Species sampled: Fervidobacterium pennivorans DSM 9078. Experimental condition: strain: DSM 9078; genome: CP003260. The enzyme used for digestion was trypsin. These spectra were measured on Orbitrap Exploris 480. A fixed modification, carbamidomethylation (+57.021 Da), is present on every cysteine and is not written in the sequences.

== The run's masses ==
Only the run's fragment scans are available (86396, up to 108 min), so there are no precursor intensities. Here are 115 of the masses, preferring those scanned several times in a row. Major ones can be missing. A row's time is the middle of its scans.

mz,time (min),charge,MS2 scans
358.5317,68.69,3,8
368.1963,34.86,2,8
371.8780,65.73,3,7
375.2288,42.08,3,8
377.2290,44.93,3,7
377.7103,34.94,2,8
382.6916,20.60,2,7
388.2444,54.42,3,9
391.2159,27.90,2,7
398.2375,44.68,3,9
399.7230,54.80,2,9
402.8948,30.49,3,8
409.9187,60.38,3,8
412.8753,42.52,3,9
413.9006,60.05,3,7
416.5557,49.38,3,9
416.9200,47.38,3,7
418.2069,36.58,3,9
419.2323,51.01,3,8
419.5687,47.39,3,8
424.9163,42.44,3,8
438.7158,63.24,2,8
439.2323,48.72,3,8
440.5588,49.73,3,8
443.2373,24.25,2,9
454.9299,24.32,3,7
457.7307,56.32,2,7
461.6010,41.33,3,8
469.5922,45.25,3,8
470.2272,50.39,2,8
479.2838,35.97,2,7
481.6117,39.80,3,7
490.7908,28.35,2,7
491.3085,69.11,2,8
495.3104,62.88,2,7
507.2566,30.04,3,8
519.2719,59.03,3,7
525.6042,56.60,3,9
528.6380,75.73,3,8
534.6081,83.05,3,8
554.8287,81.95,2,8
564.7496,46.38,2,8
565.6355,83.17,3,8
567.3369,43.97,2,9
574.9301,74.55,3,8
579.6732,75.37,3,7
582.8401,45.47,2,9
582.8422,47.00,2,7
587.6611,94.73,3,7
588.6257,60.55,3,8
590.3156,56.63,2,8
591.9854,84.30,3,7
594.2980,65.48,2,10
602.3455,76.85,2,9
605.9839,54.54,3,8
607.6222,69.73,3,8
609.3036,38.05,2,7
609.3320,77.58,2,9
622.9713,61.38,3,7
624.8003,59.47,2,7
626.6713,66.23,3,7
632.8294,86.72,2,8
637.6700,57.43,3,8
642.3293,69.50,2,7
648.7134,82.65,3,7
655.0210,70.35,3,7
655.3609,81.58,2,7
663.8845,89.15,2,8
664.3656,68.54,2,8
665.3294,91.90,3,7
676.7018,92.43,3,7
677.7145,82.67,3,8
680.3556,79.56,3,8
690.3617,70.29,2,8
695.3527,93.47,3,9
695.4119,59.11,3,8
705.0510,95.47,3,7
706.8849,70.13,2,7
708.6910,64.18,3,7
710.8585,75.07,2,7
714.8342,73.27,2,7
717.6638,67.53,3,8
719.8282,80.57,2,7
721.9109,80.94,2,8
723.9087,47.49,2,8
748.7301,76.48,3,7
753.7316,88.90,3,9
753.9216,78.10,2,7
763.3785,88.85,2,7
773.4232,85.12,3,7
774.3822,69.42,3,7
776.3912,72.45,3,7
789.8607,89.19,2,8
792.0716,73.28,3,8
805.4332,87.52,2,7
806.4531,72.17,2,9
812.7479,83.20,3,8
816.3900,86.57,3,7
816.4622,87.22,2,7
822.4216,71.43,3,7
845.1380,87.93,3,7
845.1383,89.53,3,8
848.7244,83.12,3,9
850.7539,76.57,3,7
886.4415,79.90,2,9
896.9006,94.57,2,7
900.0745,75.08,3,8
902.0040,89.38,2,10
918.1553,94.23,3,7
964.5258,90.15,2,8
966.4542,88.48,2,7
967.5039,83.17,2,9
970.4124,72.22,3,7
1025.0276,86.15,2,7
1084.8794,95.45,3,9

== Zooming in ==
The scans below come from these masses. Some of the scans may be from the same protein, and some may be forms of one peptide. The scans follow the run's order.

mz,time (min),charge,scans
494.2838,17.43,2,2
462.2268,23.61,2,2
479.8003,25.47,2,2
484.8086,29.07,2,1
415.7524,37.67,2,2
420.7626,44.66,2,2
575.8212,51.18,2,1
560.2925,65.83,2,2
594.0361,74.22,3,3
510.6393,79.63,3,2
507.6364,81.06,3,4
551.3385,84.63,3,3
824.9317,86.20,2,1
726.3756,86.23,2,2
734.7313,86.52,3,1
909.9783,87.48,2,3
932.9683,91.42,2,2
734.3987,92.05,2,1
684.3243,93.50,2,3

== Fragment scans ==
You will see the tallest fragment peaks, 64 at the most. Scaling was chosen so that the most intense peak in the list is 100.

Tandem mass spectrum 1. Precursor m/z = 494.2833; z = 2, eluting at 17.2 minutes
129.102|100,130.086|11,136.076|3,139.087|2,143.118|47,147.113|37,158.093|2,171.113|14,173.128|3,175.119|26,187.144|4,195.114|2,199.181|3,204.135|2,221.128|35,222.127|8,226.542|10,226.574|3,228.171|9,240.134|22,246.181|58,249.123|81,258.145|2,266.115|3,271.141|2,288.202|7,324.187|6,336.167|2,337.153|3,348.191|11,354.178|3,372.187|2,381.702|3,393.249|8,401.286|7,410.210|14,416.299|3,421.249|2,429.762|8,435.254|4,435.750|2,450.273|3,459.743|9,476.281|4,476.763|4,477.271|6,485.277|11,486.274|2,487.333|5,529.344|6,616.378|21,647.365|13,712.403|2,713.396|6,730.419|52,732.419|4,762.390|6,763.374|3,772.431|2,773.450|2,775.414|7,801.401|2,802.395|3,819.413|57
Potential peptides:
1) EKNSQLLR [99%]
Peak annotations:
730.419  y6
175.119  y1
240.134  b2-H2O
616.378  y5
485.277  precursor-H2O²⁺
429.762  y7²⁺
401.286  y3
288.202  y2
529.344  y4
713.396  y6-NH3
354.178  b3-H2O
158.093  y1-NH3
258.145  b2
372.187  b3
421.249  y7-NH3²⁺
712.403  y6-H2O

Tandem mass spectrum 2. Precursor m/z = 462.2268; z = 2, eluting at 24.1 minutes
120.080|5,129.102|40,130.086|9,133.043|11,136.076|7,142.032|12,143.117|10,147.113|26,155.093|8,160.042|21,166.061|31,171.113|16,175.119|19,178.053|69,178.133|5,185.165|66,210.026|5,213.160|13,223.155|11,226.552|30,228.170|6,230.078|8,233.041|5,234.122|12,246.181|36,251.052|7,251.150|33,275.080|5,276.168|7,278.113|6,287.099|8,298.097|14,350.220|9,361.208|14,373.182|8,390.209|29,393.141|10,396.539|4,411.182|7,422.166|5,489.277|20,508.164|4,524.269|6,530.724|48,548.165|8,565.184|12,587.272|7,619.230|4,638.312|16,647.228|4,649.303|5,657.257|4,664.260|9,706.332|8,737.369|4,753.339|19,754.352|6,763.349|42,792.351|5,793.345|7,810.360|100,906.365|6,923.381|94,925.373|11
Potential peptides:
1) IGDNYDVK [99%]
Peak annotations:
810.360  y7
129.102  y1-H2O
246.181  y2
147.113  y1
753.339  y6
638.312  y5
171.113  b2
361.208  y3
393.141  DNY internal
143.117  a2
130.086  y1-NH3
287.099  GDN internal
136.076  Y immonium
524.269  y4
228.170  y2-H2O
792.351  y7-H2O
508.164  DNYD internal
Probably co-isolated: LVIHCGGCVNTR/3 at m/z 462.56, with y1 175.119, b2 213.160, y2 276.168, y3 390.209, y4 489.277, y5 649.303, y6 706.332, y7 763.349, y8 923.381

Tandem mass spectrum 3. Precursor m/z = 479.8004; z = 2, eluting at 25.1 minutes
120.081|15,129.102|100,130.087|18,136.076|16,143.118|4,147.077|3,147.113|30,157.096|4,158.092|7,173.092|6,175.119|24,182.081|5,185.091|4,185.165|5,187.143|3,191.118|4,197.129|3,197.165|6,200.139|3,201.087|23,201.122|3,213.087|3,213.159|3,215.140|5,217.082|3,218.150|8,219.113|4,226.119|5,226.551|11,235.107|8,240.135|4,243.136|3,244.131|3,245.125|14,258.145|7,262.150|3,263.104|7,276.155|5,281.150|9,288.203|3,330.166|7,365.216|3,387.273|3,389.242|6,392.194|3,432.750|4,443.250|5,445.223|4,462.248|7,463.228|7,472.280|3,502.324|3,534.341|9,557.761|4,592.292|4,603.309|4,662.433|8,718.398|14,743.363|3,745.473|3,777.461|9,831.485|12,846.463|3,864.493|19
Potential peptides: unidentified

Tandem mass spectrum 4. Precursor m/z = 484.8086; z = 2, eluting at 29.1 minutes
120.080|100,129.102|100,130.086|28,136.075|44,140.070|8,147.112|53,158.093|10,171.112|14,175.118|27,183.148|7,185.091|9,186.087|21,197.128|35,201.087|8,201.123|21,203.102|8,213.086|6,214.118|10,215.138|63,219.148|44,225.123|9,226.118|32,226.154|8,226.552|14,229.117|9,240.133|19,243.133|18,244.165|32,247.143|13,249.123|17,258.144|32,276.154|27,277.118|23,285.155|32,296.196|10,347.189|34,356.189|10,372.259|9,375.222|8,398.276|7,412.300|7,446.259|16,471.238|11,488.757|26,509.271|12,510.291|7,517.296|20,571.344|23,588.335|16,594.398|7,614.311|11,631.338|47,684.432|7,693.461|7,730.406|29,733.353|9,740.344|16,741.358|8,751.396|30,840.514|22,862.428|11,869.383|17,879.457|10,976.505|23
Potential peptides:
1) KGVLPVVEK [99%]
Peak annotations:
129.102  y1-H2O
147.112  y1
258.144  y2-H2O
130.086  y1-NH3
276.154  y2
571.344  y5
840.514  y8
375.222  y3
594.398  b6
693.461  b7
398.276  b4
684.432  y6
Probably co-isolated: VFETPQYSEKPK/3 at m/z 484.92, with y2 244.165, b2 247.143, y3 372.259, y5 588.335, y6 751.396, y7 879.457, y8 976.505

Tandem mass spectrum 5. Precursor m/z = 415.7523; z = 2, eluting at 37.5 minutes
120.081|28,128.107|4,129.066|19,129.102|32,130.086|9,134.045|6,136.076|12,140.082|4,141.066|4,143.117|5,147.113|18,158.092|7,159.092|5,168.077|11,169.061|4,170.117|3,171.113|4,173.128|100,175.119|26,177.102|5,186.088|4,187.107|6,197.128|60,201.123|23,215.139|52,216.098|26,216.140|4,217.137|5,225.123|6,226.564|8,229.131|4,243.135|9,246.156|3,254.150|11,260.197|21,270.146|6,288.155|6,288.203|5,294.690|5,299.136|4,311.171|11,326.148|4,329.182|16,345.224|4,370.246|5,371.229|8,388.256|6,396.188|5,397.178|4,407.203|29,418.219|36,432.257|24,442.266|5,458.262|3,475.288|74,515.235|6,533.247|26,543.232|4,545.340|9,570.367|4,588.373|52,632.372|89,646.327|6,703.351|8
Potential peptides:
1) EILSQIK [90%]
Peak annotations:
475.288  y4
215.139  a2
588.373  y5
129.102  y1-H2O
260.197  y2
147.113  y1
329.182  LSQ internal
311.171  LSQ-H2O internal
243.135  b2
130.086  y1-NH3
371.229  y3-NH3
225.123  b2-H2O
388.256  y3
370.246  y3-H2O
294.690  y5²⁺
442.266  ILSQ internal
216.140  a2 isotope
570.367  y5-H2O
458.262  y4-NH3
Probably co-isolated: SISISVAR/2 at m/z 416.75, with y1 175.119, b2 201.123, y2 246.156, b3 288.155, y3 345.224, y4 432.257, y5 545.340, y6 632.372

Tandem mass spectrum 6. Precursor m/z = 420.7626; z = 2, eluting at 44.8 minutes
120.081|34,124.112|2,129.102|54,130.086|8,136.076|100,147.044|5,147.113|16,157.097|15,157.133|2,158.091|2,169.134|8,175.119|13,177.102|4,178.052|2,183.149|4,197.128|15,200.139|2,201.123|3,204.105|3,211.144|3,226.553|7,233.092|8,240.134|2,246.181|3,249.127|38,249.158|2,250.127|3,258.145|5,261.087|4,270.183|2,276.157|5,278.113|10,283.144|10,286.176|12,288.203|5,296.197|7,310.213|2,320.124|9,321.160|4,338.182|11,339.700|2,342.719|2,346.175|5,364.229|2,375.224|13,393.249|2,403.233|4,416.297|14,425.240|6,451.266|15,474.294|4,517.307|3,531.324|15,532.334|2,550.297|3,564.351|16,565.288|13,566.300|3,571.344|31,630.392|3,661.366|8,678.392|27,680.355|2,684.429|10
Compared with scan 4, this peptide measures about 128.09 Da lighter. The peaks in common include that scan's y1, y2, y3, y5 and y6. Moved by the same mass: scan 4's b4 to 270.183 (b3 here).
Potential peptides:
1) GVLPVVEK [99%]
Peak annotations:
129.102  a2
571.344  y5
147.113  y1
157.097  b2
375.224  y3
286.176  y5²⁺
684.429  y6
130.086  y1-NH3
296.197  PVV internal
425.240  PVVE internal
276.157  y2
258.145  y2-H2O
474.294  y4
342.719  y6²⁺
270.183  b3
310.213  VLP internal

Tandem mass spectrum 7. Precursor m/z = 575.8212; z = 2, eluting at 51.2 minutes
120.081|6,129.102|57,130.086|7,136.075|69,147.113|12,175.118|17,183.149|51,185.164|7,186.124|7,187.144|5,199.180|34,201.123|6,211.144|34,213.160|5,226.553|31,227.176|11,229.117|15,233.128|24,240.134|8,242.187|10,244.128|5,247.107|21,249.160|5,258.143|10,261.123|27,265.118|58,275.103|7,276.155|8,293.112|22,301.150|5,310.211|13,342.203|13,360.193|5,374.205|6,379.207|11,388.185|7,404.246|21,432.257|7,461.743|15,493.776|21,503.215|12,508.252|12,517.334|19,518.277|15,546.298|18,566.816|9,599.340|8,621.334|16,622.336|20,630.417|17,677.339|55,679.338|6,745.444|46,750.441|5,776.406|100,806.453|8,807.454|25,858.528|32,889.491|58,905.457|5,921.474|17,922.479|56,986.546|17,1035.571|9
Potential peptides:
1) EYIDILKEK [99%]
Peak annotations:
136.075  Y immonium
265.118  a2
129.102  y1-H2O
745.444  y6
858.528  y7
293.112  b2
404.246  y3
517.334  y4
630.417  y5
342.203  IDI internal
147.113  y1
503.215  b4-H2O
258.143  y2-H2O
566.816  precursor-H2O²⁺
276.155  y2
275.103  b2-H2O
130.086  y1-NH3
388.185  b3-H2O
Probably co-isolated: YPIVMNSVAR/2 at m/z 575.31, with y1 175.118, b2 261.123, b3 374.205, y4 432.257, y5 546.298, y6 677.339, y7 776.406, y8 889.491, y9 986.546

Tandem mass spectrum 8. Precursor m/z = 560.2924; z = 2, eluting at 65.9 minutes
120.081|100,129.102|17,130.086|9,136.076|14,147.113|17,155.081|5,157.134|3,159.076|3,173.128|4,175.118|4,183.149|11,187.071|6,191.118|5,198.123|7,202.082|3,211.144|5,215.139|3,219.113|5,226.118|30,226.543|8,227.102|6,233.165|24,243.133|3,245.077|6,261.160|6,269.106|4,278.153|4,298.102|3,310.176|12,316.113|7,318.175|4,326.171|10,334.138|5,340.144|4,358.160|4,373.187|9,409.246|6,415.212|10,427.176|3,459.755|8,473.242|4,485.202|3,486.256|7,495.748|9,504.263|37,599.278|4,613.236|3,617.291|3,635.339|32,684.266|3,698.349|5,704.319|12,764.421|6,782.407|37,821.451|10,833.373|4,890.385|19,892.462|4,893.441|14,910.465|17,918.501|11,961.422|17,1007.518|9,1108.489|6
Potential peptides:
1) SNPGFESLLR [35%]
2) another sequence or form [65%]
Peak annotations:
120.081  F immonium
918.501  y8
821.451  y7
459.755  y8²⁺
764.421  y6
334.138  GFE internal
175.118  y1
202.082  b2

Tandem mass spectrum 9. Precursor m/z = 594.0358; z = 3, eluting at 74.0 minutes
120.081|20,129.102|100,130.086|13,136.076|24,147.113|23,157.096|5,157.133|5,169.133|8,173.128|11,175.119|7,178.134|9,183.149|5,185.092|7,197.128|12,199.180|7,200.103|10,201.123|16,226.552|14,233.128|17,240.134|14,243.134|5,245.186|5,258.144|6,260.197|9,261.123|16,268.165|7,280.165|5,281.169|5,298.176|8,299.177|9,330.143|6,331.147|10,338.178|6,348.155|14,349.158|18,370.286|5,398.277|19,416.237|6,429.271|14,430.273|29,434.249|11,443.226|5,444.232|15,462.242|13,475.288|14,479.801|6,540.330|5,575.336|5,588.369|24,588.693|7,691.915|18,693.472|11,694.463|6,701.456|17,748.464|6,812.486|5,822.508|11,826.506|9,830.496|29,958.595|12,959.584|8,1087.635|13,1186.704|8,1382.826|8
Against scan 4, the neutral mass is about 811.48 Da heavier. Recurring here: scan 4's b4, b7 and y1. Shifted by that mass: that scan's y2 to 1087.635 (y9 here), y3 to 1186.704 (y10 here), y5 to 1382.826 (y12 here).
Potential peptides:
1) KGVLPVVEKEILSQIK [99%]
Peak annotations:
129.102  y1-H2O
830.496  y7
588.369  y5
147.113  y1
398.277  b4
691.915  y12²⁺
701.456  y6
475.288  y4
130.086  y1-NH3
1087.635  y9
958.595  y8
693.472  b7
822.508  b8
260.197  y2
826.506  y15²⁺
1186.704  y10
1382.826  y12
268.165  b3-NH3
479.801  y8²⁺
748.464  y13²⁺
812.486  y7-H2O
540.330  b10²⁺

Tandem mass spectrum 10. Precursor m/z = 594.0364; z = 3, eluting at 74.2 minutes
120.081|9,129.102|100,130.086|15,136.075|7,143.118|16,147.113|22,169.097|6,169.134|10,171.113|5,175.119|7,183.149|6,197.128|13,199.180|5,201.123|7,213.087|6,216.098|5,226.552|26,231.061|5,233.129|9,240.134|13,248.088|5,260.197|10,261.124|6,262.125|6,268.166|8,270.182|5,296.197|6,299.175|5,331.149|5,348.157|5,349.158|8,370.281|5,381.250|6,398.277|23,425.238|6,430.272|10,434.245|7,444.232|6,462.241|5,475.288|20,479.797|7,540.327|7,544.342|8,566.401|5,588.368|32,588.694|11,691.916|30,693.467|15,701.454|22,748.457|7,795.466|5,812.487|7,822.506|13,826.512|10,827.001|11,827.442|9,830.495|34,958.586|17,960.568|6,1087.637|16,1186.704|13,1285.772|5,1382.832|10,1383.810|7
The same precursor as scan 9 and at about the same time. Shared peaks include that scan's y8, y8²⁺, y9, y10, y12, y12²⁺, y13²⁺ and y15²⁺.
Potential peptides:
1) KGVLPVVEKEILSQIK [99%]
Peak annotations:
129.102  y1-H2O
830.495  y7
588.368  y5
691.916  y12²⁺
398.277  b4
147.113  y1
701.454  y6
475.288  y4
958.586  y8
1087.637  y9
130.086  y1-NH3
693.467  b7
197.128  PV internal
822.506  b8
1186.704  y10
260.197  y2
169.134  PV-CO internal
1382.832  y12
826.512  y15²⁺
268.166  b3-NH3
748.457  y13²⁺
201.123  LS internal
812.487  y7-H2O
540.327  b10²⁺
479.797  y8²⁺
381.250  b4-NH3
425.238  PVVE internal
296.197  PVV internal
169.097  b2-NH3
216.098  SQ internal
270.182  GVL internal
370.281  a4
1285.772  y11

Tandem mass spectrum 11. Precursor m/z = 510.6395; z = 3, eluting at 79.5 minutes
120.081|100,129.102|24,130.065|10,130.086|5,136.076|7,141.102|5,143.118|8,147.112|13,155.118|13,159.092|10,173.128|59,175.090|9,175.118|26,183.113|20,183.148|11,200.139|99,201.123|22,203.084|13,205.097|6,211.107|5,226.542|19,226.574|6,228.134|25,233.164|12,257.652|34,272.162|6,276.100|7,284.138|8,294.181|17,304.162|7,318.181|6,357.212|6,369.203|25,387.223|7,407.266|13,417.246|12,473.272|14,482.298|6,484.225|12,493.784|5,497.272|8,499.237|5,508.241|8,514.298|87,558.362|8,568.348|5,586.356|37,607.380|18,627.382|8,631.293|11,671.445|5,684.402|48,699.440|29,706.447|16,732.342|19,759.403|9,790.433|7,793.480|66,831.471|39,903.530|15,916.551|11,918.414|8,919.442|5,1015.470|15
Potential peptides:
1) KTSGVLIFGLPIER [99%]
Peak annotations:
120.081  F immonium
514.298  y4
684.402  y6
831.471  y7
586.356  b6
257.652  y4²⁺
699.440  b7
175.118  y1
228.134  b5-H2O²⁺
903.530  b9
473.272  b5
417.246  y3
159.092  b3²⁺
558.362  a6
497.272  y4-NH3
627.382  y5
304.162  y2
205.097  FG internal
357.212  SGVL internal
318.181  IFG internal
671.445  a7
568.348  b6-H2O
Probably co-isolated: NLSVSILFK/2 at m/z 510.81, with y1 147.112, y2 294.181, y3 407.266, y5 607.380, y6 706.447, y7 793.480

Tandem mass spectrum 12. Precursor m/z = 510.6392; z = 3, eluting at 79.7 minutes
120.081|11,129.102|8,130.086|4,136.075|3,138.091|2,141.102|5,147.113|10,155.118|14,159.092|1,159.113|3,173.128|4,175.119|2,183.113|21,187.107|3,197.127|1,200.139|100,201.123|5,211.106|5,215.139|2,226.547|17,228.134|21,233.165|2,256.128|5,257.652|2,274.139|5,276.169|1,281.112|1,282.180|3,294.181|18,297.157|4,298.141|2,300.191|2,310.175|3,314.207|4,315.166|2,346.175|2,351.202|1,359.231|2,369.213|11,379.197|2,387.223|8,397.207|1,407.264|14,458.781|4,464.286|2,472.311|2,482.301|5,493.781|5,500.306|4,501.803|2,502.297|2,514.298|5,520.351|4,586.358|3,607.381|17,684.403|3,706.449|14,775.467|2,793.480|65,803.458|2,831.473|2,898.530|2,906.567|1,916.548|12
The same precursor as scan 11 and at about the same time. Recurring here: that scan's b3²⁺, b6, y1, y4, y4²⁺, y6 and y7.
Potential peptides:
1) KTSGVLIFGLPIER [90%]
Peak annotations:
228.134  b5-H2O²⁺
120.081  F immonium
514.298  y4
684.403  y6
586.358  b6
831.473  y7
257.652  y4²⁺
175.119  y1
159.092  b3²⁺
Probably co-isolated: NLSVSILFK/2 at m/z 510.81, with y1 147.113, y2 294.181, b3 315.166, y3 407.264, y4 520.351, y5 607.381, y6 706.449, y7 793.480, y8 906.567

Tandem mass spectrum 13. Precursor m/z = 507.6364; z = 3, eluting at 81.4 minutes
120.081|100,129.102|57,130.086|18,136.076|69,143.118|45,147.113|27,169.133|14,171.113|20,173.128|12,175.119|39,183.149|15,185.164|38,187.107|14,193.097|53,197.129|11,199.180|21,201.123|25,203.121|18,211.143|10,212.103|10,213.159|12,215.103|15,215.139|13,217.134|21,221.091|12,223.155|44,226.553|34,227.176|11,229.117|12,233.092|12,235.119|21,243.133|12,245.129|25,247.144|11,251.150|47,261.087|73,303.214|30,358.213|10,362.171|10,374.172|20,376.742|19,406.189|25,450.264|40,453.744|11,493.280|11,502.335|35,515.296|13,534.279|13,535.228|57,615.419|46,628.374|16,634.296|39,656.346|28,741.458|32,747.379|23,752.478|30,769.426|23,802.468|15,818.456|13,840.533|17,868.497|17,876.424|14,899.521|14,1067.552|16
Potential peptides:
1) HLIEYLHLLTLR [99%]
Peak annotations:
136.076  Y immonium
251.150  b2
615.419  y5
223.155  a2
175.119  y1
502.335  y4
752.478  y6
656.346  b5
769.426  b6
376.742  y6²⁺
247.144  b4²⁺
453.744  b7²⁺
493.280  b4

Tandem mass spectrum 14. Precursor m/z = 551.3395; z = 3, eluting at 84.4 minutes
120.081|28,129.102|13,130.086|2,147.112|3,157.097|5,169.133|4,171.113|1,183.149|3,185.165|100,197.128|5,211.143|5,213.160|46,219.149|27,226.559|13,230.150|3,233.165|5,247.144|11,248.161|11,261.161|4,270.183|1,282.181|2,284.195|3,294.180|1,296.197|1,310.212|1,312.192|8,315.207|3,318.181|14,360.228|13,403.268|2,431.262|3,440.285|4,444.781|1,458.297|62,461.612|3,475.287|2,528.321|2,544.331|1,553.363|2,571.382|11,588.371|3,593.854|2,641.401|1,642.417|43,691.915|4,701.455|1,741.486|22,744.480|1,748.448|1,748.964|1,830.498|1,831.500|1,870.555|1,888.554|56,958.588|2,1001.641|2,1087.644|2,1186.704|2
Against scan 9, the neutral mass is about 128.09 Da lighter. Shared peaks include scan 9's y5, y6, y7, y8, y9, y10, y12²⁺ and y13²⁺. Shifted by that mass: that scan's b4 to 270.183 (b3 here).
Potential peptides:
1) GVLPVVEKEILSQIK [90%]
Peak annotations:
129.102  a2
157.097  b2
691.915  y12²⁺
147.112  y1
461.612  y12³⁺
588.371  y5
475.287  y4
1087.644  y9
1186.704  y10
593.854  y10²⁺
958.588  y8
130.086  y1-NH3
701.455  y6
270.183  b3
830.498  y7
748.448  y13²⁺
Probably co-isolated: VIFVALPLTK/2 at m/z 550.86, with b2 213.160, y2 248.161, b3 360.228, y4 458.297, y5 571.382, y6 642.417, y7 741.486, y8 888.554, y9 1001.641

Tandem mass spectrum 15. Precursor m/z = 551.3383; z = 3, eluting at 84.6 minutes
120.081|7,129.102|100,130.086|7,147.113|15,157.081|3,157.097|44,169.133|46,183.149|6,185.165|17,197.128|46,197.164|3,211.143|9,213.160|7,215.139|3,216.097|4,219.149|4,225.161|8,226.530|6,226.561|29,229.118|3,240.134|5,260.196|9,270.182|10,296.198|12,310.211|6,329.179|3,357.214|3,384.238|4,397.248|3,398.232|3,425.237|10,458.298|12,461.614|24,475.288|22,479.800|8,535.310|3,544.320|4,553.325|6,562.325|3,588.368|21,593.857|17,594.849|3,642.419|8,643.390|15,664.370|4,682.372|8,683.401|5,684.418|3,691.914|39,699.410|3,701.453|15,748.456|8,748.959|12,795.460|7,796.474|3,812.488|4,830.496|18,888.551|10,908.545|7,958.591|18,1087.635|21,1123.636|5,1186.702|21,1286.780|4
The same precursor as scan 14 and at about the same time. Shared peaks include scan 14's y7, y8, y9, y10, y10²⁺, y12²⁺, y12³⁺ and y13²⁺.
Potential peptides:
1) GVLPVVEKEILSQIK [99%]
Peak annotations:
129.102  a2
197.128  PV internal
169.133  PV-CO internal
157.097  b2
691.914  y12²⁺
461.614  y12³⁺
475.288  y4
1186.702  y10
588.368  y5
1087.635  y9
830.496  y7
958.591  y8
593.857  y10²⁺
185.165  VL-CO internal
643.390  y11²⁺
147.113  y1
701.453  y6
748.959  y13²⁺ isotope
296.198  PVV internal
425.237  PVVE internal
270.182  b3
260.196  y2
211.143  LP internal
748.456  y13²⁺
479.800  y8²⁺
682.372  PVVEKE internal
130.086  y1-NH3
213.160  VL internal
183.149  LP-CO internal
310.211  VLP internal
683.401  y12-NH3²⁺
216.097  SQ internal
544.320  y9²⁺
812.488  y7-H2O
329.179  LSQ internal
229.118  VE internal
535.310  y9-H2O²⁺
357.214  VEK internal

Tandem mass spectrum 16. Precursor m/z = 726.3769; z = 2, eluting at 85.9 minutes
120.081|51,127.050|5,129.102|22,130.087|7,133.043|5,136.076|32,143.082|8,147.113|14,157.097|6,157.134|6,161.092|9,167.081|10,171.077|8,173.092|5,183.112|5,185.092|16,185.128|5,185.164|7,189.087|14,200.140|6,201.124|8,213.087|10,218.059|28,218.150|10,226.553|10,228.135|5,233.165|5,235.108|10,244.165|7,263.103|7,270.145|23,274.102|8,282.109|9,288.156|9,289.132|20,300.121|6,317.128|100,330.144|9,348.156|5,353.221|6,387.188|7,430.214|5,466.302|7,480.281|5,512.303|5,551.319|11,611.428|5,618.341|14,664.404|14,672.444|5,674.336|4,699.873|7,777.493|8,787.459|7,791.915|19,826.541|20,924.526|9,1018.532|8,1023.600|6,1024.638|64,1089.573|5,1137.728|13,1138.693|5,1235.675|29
Potential peptides: none found

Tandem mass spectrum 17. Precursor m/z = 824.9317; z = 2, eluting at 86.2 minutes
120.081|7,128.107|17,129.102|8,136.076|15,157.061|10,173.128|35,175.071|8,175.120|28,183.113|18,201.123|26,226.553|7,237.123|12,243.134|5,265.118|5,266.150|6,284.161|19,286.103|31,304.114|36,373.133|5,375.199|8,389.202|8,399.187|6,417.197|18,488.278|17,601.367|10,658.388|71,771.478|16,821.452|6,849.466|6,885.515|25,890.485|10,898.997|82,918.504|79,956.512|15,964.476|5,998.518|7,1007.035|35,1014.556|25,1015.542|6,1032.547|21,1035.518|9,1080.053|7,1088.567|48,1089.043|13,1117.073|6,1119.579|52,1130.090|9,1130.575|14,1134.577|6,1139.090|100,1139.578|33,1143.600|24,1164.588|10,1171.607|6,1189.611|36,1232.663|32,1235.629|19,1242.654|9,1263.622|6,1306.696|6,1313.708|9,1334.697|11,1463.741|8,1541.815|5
Potential peptides:
1) SSEILSNPGFESLLR [99%]
Peak annotations:
918.504  y8
1119.579  y10
304.114  b3
1232.663  y11
286.103  b3-H2O
175.120  y1
1032.547  y9
417.197  b4
157.061  b2-H2O
389.202  a4
175.071  b2
120.081  F immonium
821.452  y7
399.187  b4-H2O

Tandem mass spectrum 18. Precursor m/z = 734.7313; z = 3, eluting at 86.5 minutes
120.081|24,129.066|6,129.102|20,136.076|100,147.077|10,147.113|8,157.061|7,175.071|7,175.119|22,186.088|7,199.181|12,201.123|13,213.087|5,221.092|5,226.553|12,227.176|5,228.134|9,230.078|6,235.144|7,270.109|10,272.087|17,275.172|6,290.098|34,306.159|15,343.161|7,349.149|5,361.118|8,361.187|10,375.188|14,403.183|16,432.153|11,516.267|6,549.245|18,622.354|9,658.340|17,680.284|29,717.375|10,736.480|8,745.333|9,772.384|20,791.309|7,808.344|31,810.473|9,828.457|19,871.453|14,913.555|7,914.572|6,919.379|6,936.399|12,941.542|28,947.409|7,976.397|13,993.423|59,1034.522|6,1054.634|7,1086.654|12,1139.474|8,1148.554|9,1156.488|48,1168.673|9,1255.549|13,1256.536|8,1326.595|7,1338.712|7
Potential peptides:
1) NIREITTIINYVNPDDLAK [99%]
Peak annotations:
136.076  Y immonium
941.542  b8
129.102  y1-H2O
772.384  y7
828.457  b7
658.340  y6
871.453  y8
201.123  y2-NH3
1168.673  b10
228.134  b2
1148.554  y10
147.113  y1
1054.634  b9
1034.522  y9

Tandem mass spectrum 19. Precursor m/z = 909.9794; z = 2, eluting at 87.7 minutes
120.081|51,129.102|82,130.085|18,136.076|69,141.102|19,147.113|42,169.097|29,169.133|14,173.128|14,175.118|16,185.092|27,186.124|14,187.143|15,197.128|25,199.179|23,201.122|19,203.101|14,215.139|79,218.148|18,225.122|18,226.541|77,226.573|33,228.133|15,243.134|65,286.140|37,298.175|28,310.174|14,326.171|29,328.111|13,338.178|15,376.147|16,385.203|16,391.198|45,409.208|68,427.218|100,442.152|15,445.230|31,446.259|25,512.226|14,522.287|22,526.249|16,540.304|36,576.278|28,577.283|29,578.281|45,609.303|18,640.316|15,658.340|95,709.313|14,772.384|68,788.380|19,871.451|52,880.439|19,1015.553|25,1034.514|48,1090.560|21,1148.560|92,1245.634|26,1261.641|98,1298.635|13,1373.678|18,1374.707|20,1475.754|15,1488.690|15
Relative to scan 18, this peptide measures about 383.23 Da lighter. The peaks in common include scan 18's y1, y6, y7, y8, y9 and y10. Moved by the same mass: that scan's b7 to 445.230 (b4 here).
Potential peptides:
1) EITTIINYVNPDDLAK [99%]
Peak annotations:
427.218  b4-H2O
1261.641  y11
658.340  y6
1148.560  y10
129.102  y1-H2O
215.139  a2
136.076  Y immonium
772.384  y7
243.134  b2
871.451  y8
1034.514  y9
391.198  INY internal
147.113  y1
540.304  b5-H2O
445.230  b4
326.171  b3-H2O
185.092  TT-H2O internal
446.259  y4
1374.707  y12
201.122  y2-NH3
130.085  y1-NH3
225.122  b2-H2O
1373.678  b12
218.148  y2
1475.754  y13
228.133  IN internal
203.101  TT internal
328.111  PDD internal

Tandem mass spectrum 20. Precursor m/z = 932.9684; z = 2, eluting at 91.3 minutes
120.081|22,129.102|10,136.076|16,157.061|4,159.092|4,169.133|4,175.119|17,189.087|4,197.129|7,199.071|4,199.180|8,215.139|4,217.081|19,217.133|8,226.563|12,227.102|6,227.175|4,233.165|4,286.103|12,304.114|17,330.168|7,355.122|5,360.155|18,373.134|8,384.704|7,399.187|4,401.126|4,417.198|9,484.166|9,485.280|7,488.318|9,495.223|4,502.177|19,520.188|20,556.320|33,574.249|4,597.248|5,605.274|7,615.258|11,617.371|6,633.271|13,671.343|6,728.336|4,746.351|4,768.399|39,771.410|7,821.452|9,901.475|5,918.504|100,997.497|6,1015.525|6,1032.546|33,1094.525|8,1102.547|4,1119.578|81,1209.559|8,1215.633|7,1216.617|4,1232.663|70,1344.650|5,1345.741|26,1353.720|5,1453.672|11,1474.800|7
Compared with scan 17, this peptide measures about 216.07 Da heavier. Shared peaks include that scan's y1, y7, y8, y9, y10 and y11. Shifted by that mass: scan 17's b3 to 520.188 (b5 here), b4 to 633.271 (b6 here).
Potential peptides:
1) TDSSEILSNPGFESLLR [99%]
Peak annotations:
918.504  y8
1119.578  y10
1232.663  y11
1032.546  y9
1345.741  y12
120.081  F immonium
520.188  b5
217.081  b2
502.177  b5-H2O
304.114  b3
175.119  y1
633.271  b6
286.103  b3-H2O
615.258  b6-H2O
488.318  y4
417.198  SSEI internal
821.452  y7
373.134  b4-H2O
199.180  IL-CO internal
330.168  SEI internal
1215.633  y11-NH3
605.274  a6
1474.800  y13
1015.525  y9-NH3
901.475  y8-NH3
1102.547  y10-NH3
199.071  b2-H2O
227.175  IL internal
746.351  b7
189.087  a2

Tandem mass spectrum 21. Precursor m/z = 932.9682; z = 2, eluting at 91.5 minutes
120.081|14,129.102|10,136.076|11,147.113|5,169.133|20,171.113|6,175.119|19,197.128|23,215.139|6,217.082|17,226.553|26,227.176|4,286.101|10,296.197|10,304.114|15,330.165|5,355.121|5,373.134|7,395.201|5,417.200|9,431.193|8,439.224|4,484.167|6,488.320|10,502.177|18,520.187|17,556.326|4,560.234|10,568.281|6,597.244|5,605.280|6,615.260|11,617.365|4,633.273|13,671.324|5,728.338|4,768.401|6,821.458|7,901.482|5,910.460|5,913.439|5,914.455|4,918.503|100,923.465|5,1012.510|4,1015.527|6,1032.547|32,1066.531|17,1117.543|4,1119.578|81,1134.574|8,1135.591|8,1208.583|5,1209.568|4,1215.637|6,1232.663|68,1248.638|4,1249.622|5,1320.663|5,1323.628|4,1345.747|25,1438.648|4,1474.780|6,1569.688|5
Same precursor as scan 20 and at about the same time. Shared peaks include scan 20's y4, y7, y8, y9, y10, y11, y12 and y13.
Potential peptides:
1) TDSSEILSNPGFESLLR [99%]
Peak annotations:
918.503  y8
1119.578  y10
1232.663  y11
1032.547  y9
1345.747  y12
175.119  y1
502.177  b5-H2O
520.187  b5
217.082  b2
304.114  b3
120.081  F immonium
633.273  b6
615.260  b6-H2O
286.101  b3-H2O
488.320  y4
417.200  SSEI internal
431.193  PGFE internal
821.458  y7
373.134  b4-H2O
1474.780  y13
1015.527  y9-NH3
605.280  a6
1215.637  y11-NH3
330.165  SEI internal
901.482  y8-NH3
227.176  IL internal
617.365  y5

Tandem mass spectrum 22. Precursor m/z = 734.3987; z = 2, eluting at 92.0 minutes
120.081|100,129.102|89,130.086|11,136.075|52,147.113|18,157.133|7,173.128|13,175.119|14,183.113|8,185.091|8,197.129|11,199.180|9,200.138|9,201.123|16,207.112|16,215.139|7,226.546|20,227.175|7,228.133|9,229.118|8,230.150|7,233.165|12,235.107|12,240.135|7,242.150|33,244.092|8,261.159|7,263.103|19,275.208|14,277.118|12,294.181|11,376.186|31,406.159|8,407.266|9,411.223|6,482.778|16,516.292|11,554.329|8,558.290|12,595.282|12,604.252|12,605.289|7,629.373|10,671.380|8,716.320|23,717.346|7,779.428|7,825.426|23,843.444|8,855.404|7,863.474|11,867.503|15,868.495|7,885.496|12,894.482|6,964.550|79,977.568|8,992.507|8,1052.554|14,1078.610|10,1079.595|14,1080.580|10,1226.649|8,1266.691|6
Potential peptides:
1) GAIFDPPVIFYTK [99%]
Peak annotations:
120.081  F immonium
129.102  y1-H2O
964.550  y8
136.075  Y immonium
242.150  b3
376.186  IFD internal
147.113  y1
482.778  y8²⁺
867.503  y7
558.290  y4
294.181  PPV internal
130.086  y1-NH3
407.266  PPVI internal
1226.649  y10
671.380  y5
230.150  y2-H2O
411.223  y3

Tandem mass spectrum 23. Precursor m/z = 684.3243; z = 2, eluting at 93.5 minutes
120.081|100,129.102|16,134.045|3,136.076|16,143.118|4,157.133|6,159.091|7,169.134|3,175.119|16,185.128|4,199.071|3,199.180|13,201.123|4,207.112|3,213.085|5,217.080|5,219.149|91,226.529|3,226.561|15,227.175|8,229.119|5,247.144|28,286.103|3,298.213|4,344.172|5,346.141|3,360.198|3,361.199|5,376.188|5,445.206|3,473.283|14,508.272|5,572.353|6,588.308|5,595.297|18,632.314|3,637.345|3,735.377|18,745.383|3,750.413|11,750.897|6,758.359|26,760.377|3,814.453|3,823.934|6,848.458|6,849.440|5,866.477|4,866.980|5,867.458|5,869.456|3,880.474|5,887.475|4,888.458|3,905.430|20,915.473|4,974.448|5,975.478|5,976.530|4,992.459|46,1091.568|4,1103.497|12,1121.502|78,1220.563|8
Potential peptides:
1) FVESFYSFWR [99%]
Peak annotations:
120.081  F immonium
219.149  a2
1121.502  y8
992.459  y7
247.144  b2
758.359  y5
905.430  y6
595.297  y4
136.076  Y immonium
175.119  y1
1103.497  y8-H2O
1220.563  y9
159.091  W immonium
508.272  y3
344.172  y2-NH3
376.188  b3
217.080  ES internal
974.448  y7-H2O
229.119  VE internal
361.199  y2
201.123  VE-CO internal
199.071  ES-H2O internal
445.206  b4-H2O

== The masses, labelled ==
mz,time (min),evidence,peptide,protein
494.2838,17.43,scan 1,EKNSQLLR,Phosphoenolpyruvate carboxykinase (H9UC35)
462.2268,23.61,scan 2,IGDNYDVK,Phosphoenolpyruvate carboxykinase (H9UC35)
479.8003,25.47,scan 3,unlabelled,-
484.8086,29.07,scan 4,KGVLPVVEK,Phosphoenolpyruvate carboxykinase (H9UC35)
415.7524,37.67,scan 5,EILSQIK,Phosphoenolpyruvate carboxykinase (H9UC35)
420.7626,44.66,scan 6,GVLPVVEK,Phosphoenolpyruvate carboxykinase (H9UC35)
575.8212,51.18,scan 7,EYIDILKEK,Phosphoenolpyruvate carboxykinase (H9UC35)
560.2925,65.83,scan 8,SNPGFESLLR (only a guess),"Phosphoenolpyruvate carboxykinase (H9UC35), if the peptide is right"
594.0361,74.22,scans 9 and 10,KGVLPVVEKEILSQIK,Phosphoenolpyruvate carboxykinase (H9UC35)
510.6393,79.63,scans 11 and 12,KTSGVLIFGLPIER,Phosphoenolpyruvate carboxykinase (H9UC35)
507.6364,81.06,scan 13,HLIEYLHLLTLR,Phosphoenolpyruvate carboxykinase (H9UC35)
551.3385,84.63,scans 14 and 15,GVLPVVEKEILSQIK,Phosphoenolpyruvate carboxykinase (H9UC35)
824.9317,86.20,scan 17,SSEILSNPGFESLLR,Phosphoenolpyruvate carboxykinase (H9UC35)
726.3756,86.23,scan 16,unlabelled,-
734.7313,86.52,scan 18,NIREITTIINYVNPDDLAK,Phosphoenolpyruvate carboxykinase (H9UC35)
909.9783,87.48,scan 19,EITTIINYVNPDDLAK,Phosphoenolpyruvate carboxykinase (H9UC35)
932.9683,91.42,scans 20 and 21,TDSSEILSNPGFESLLR,Phosphoenolpyruvate carboxykinase (H9UC35)
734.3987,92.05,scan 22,GAIFDPPVIFYTK,Phosphoenolpyruvate carboxykinase (H9UC35)
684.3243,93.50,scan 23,FVESFYSFWR,Phosphoenolpyruvate carboxykinase (H9UC35)

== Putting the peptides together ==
- Scans 1, 2, 4, 5, 6, 7, 9, 10, 11, 12, 13, 14, 15, 17, 18, 19, 20, 21, 22 and 23: 16 peptides of Phosphoenolpyruvate carboxykinase (Ferpe_0968, H9UC35). These scans cover residues 14-45, 52-100, 190-202, 207-222 and 273-286 of its 573 residues. Scan 8 may belong here too.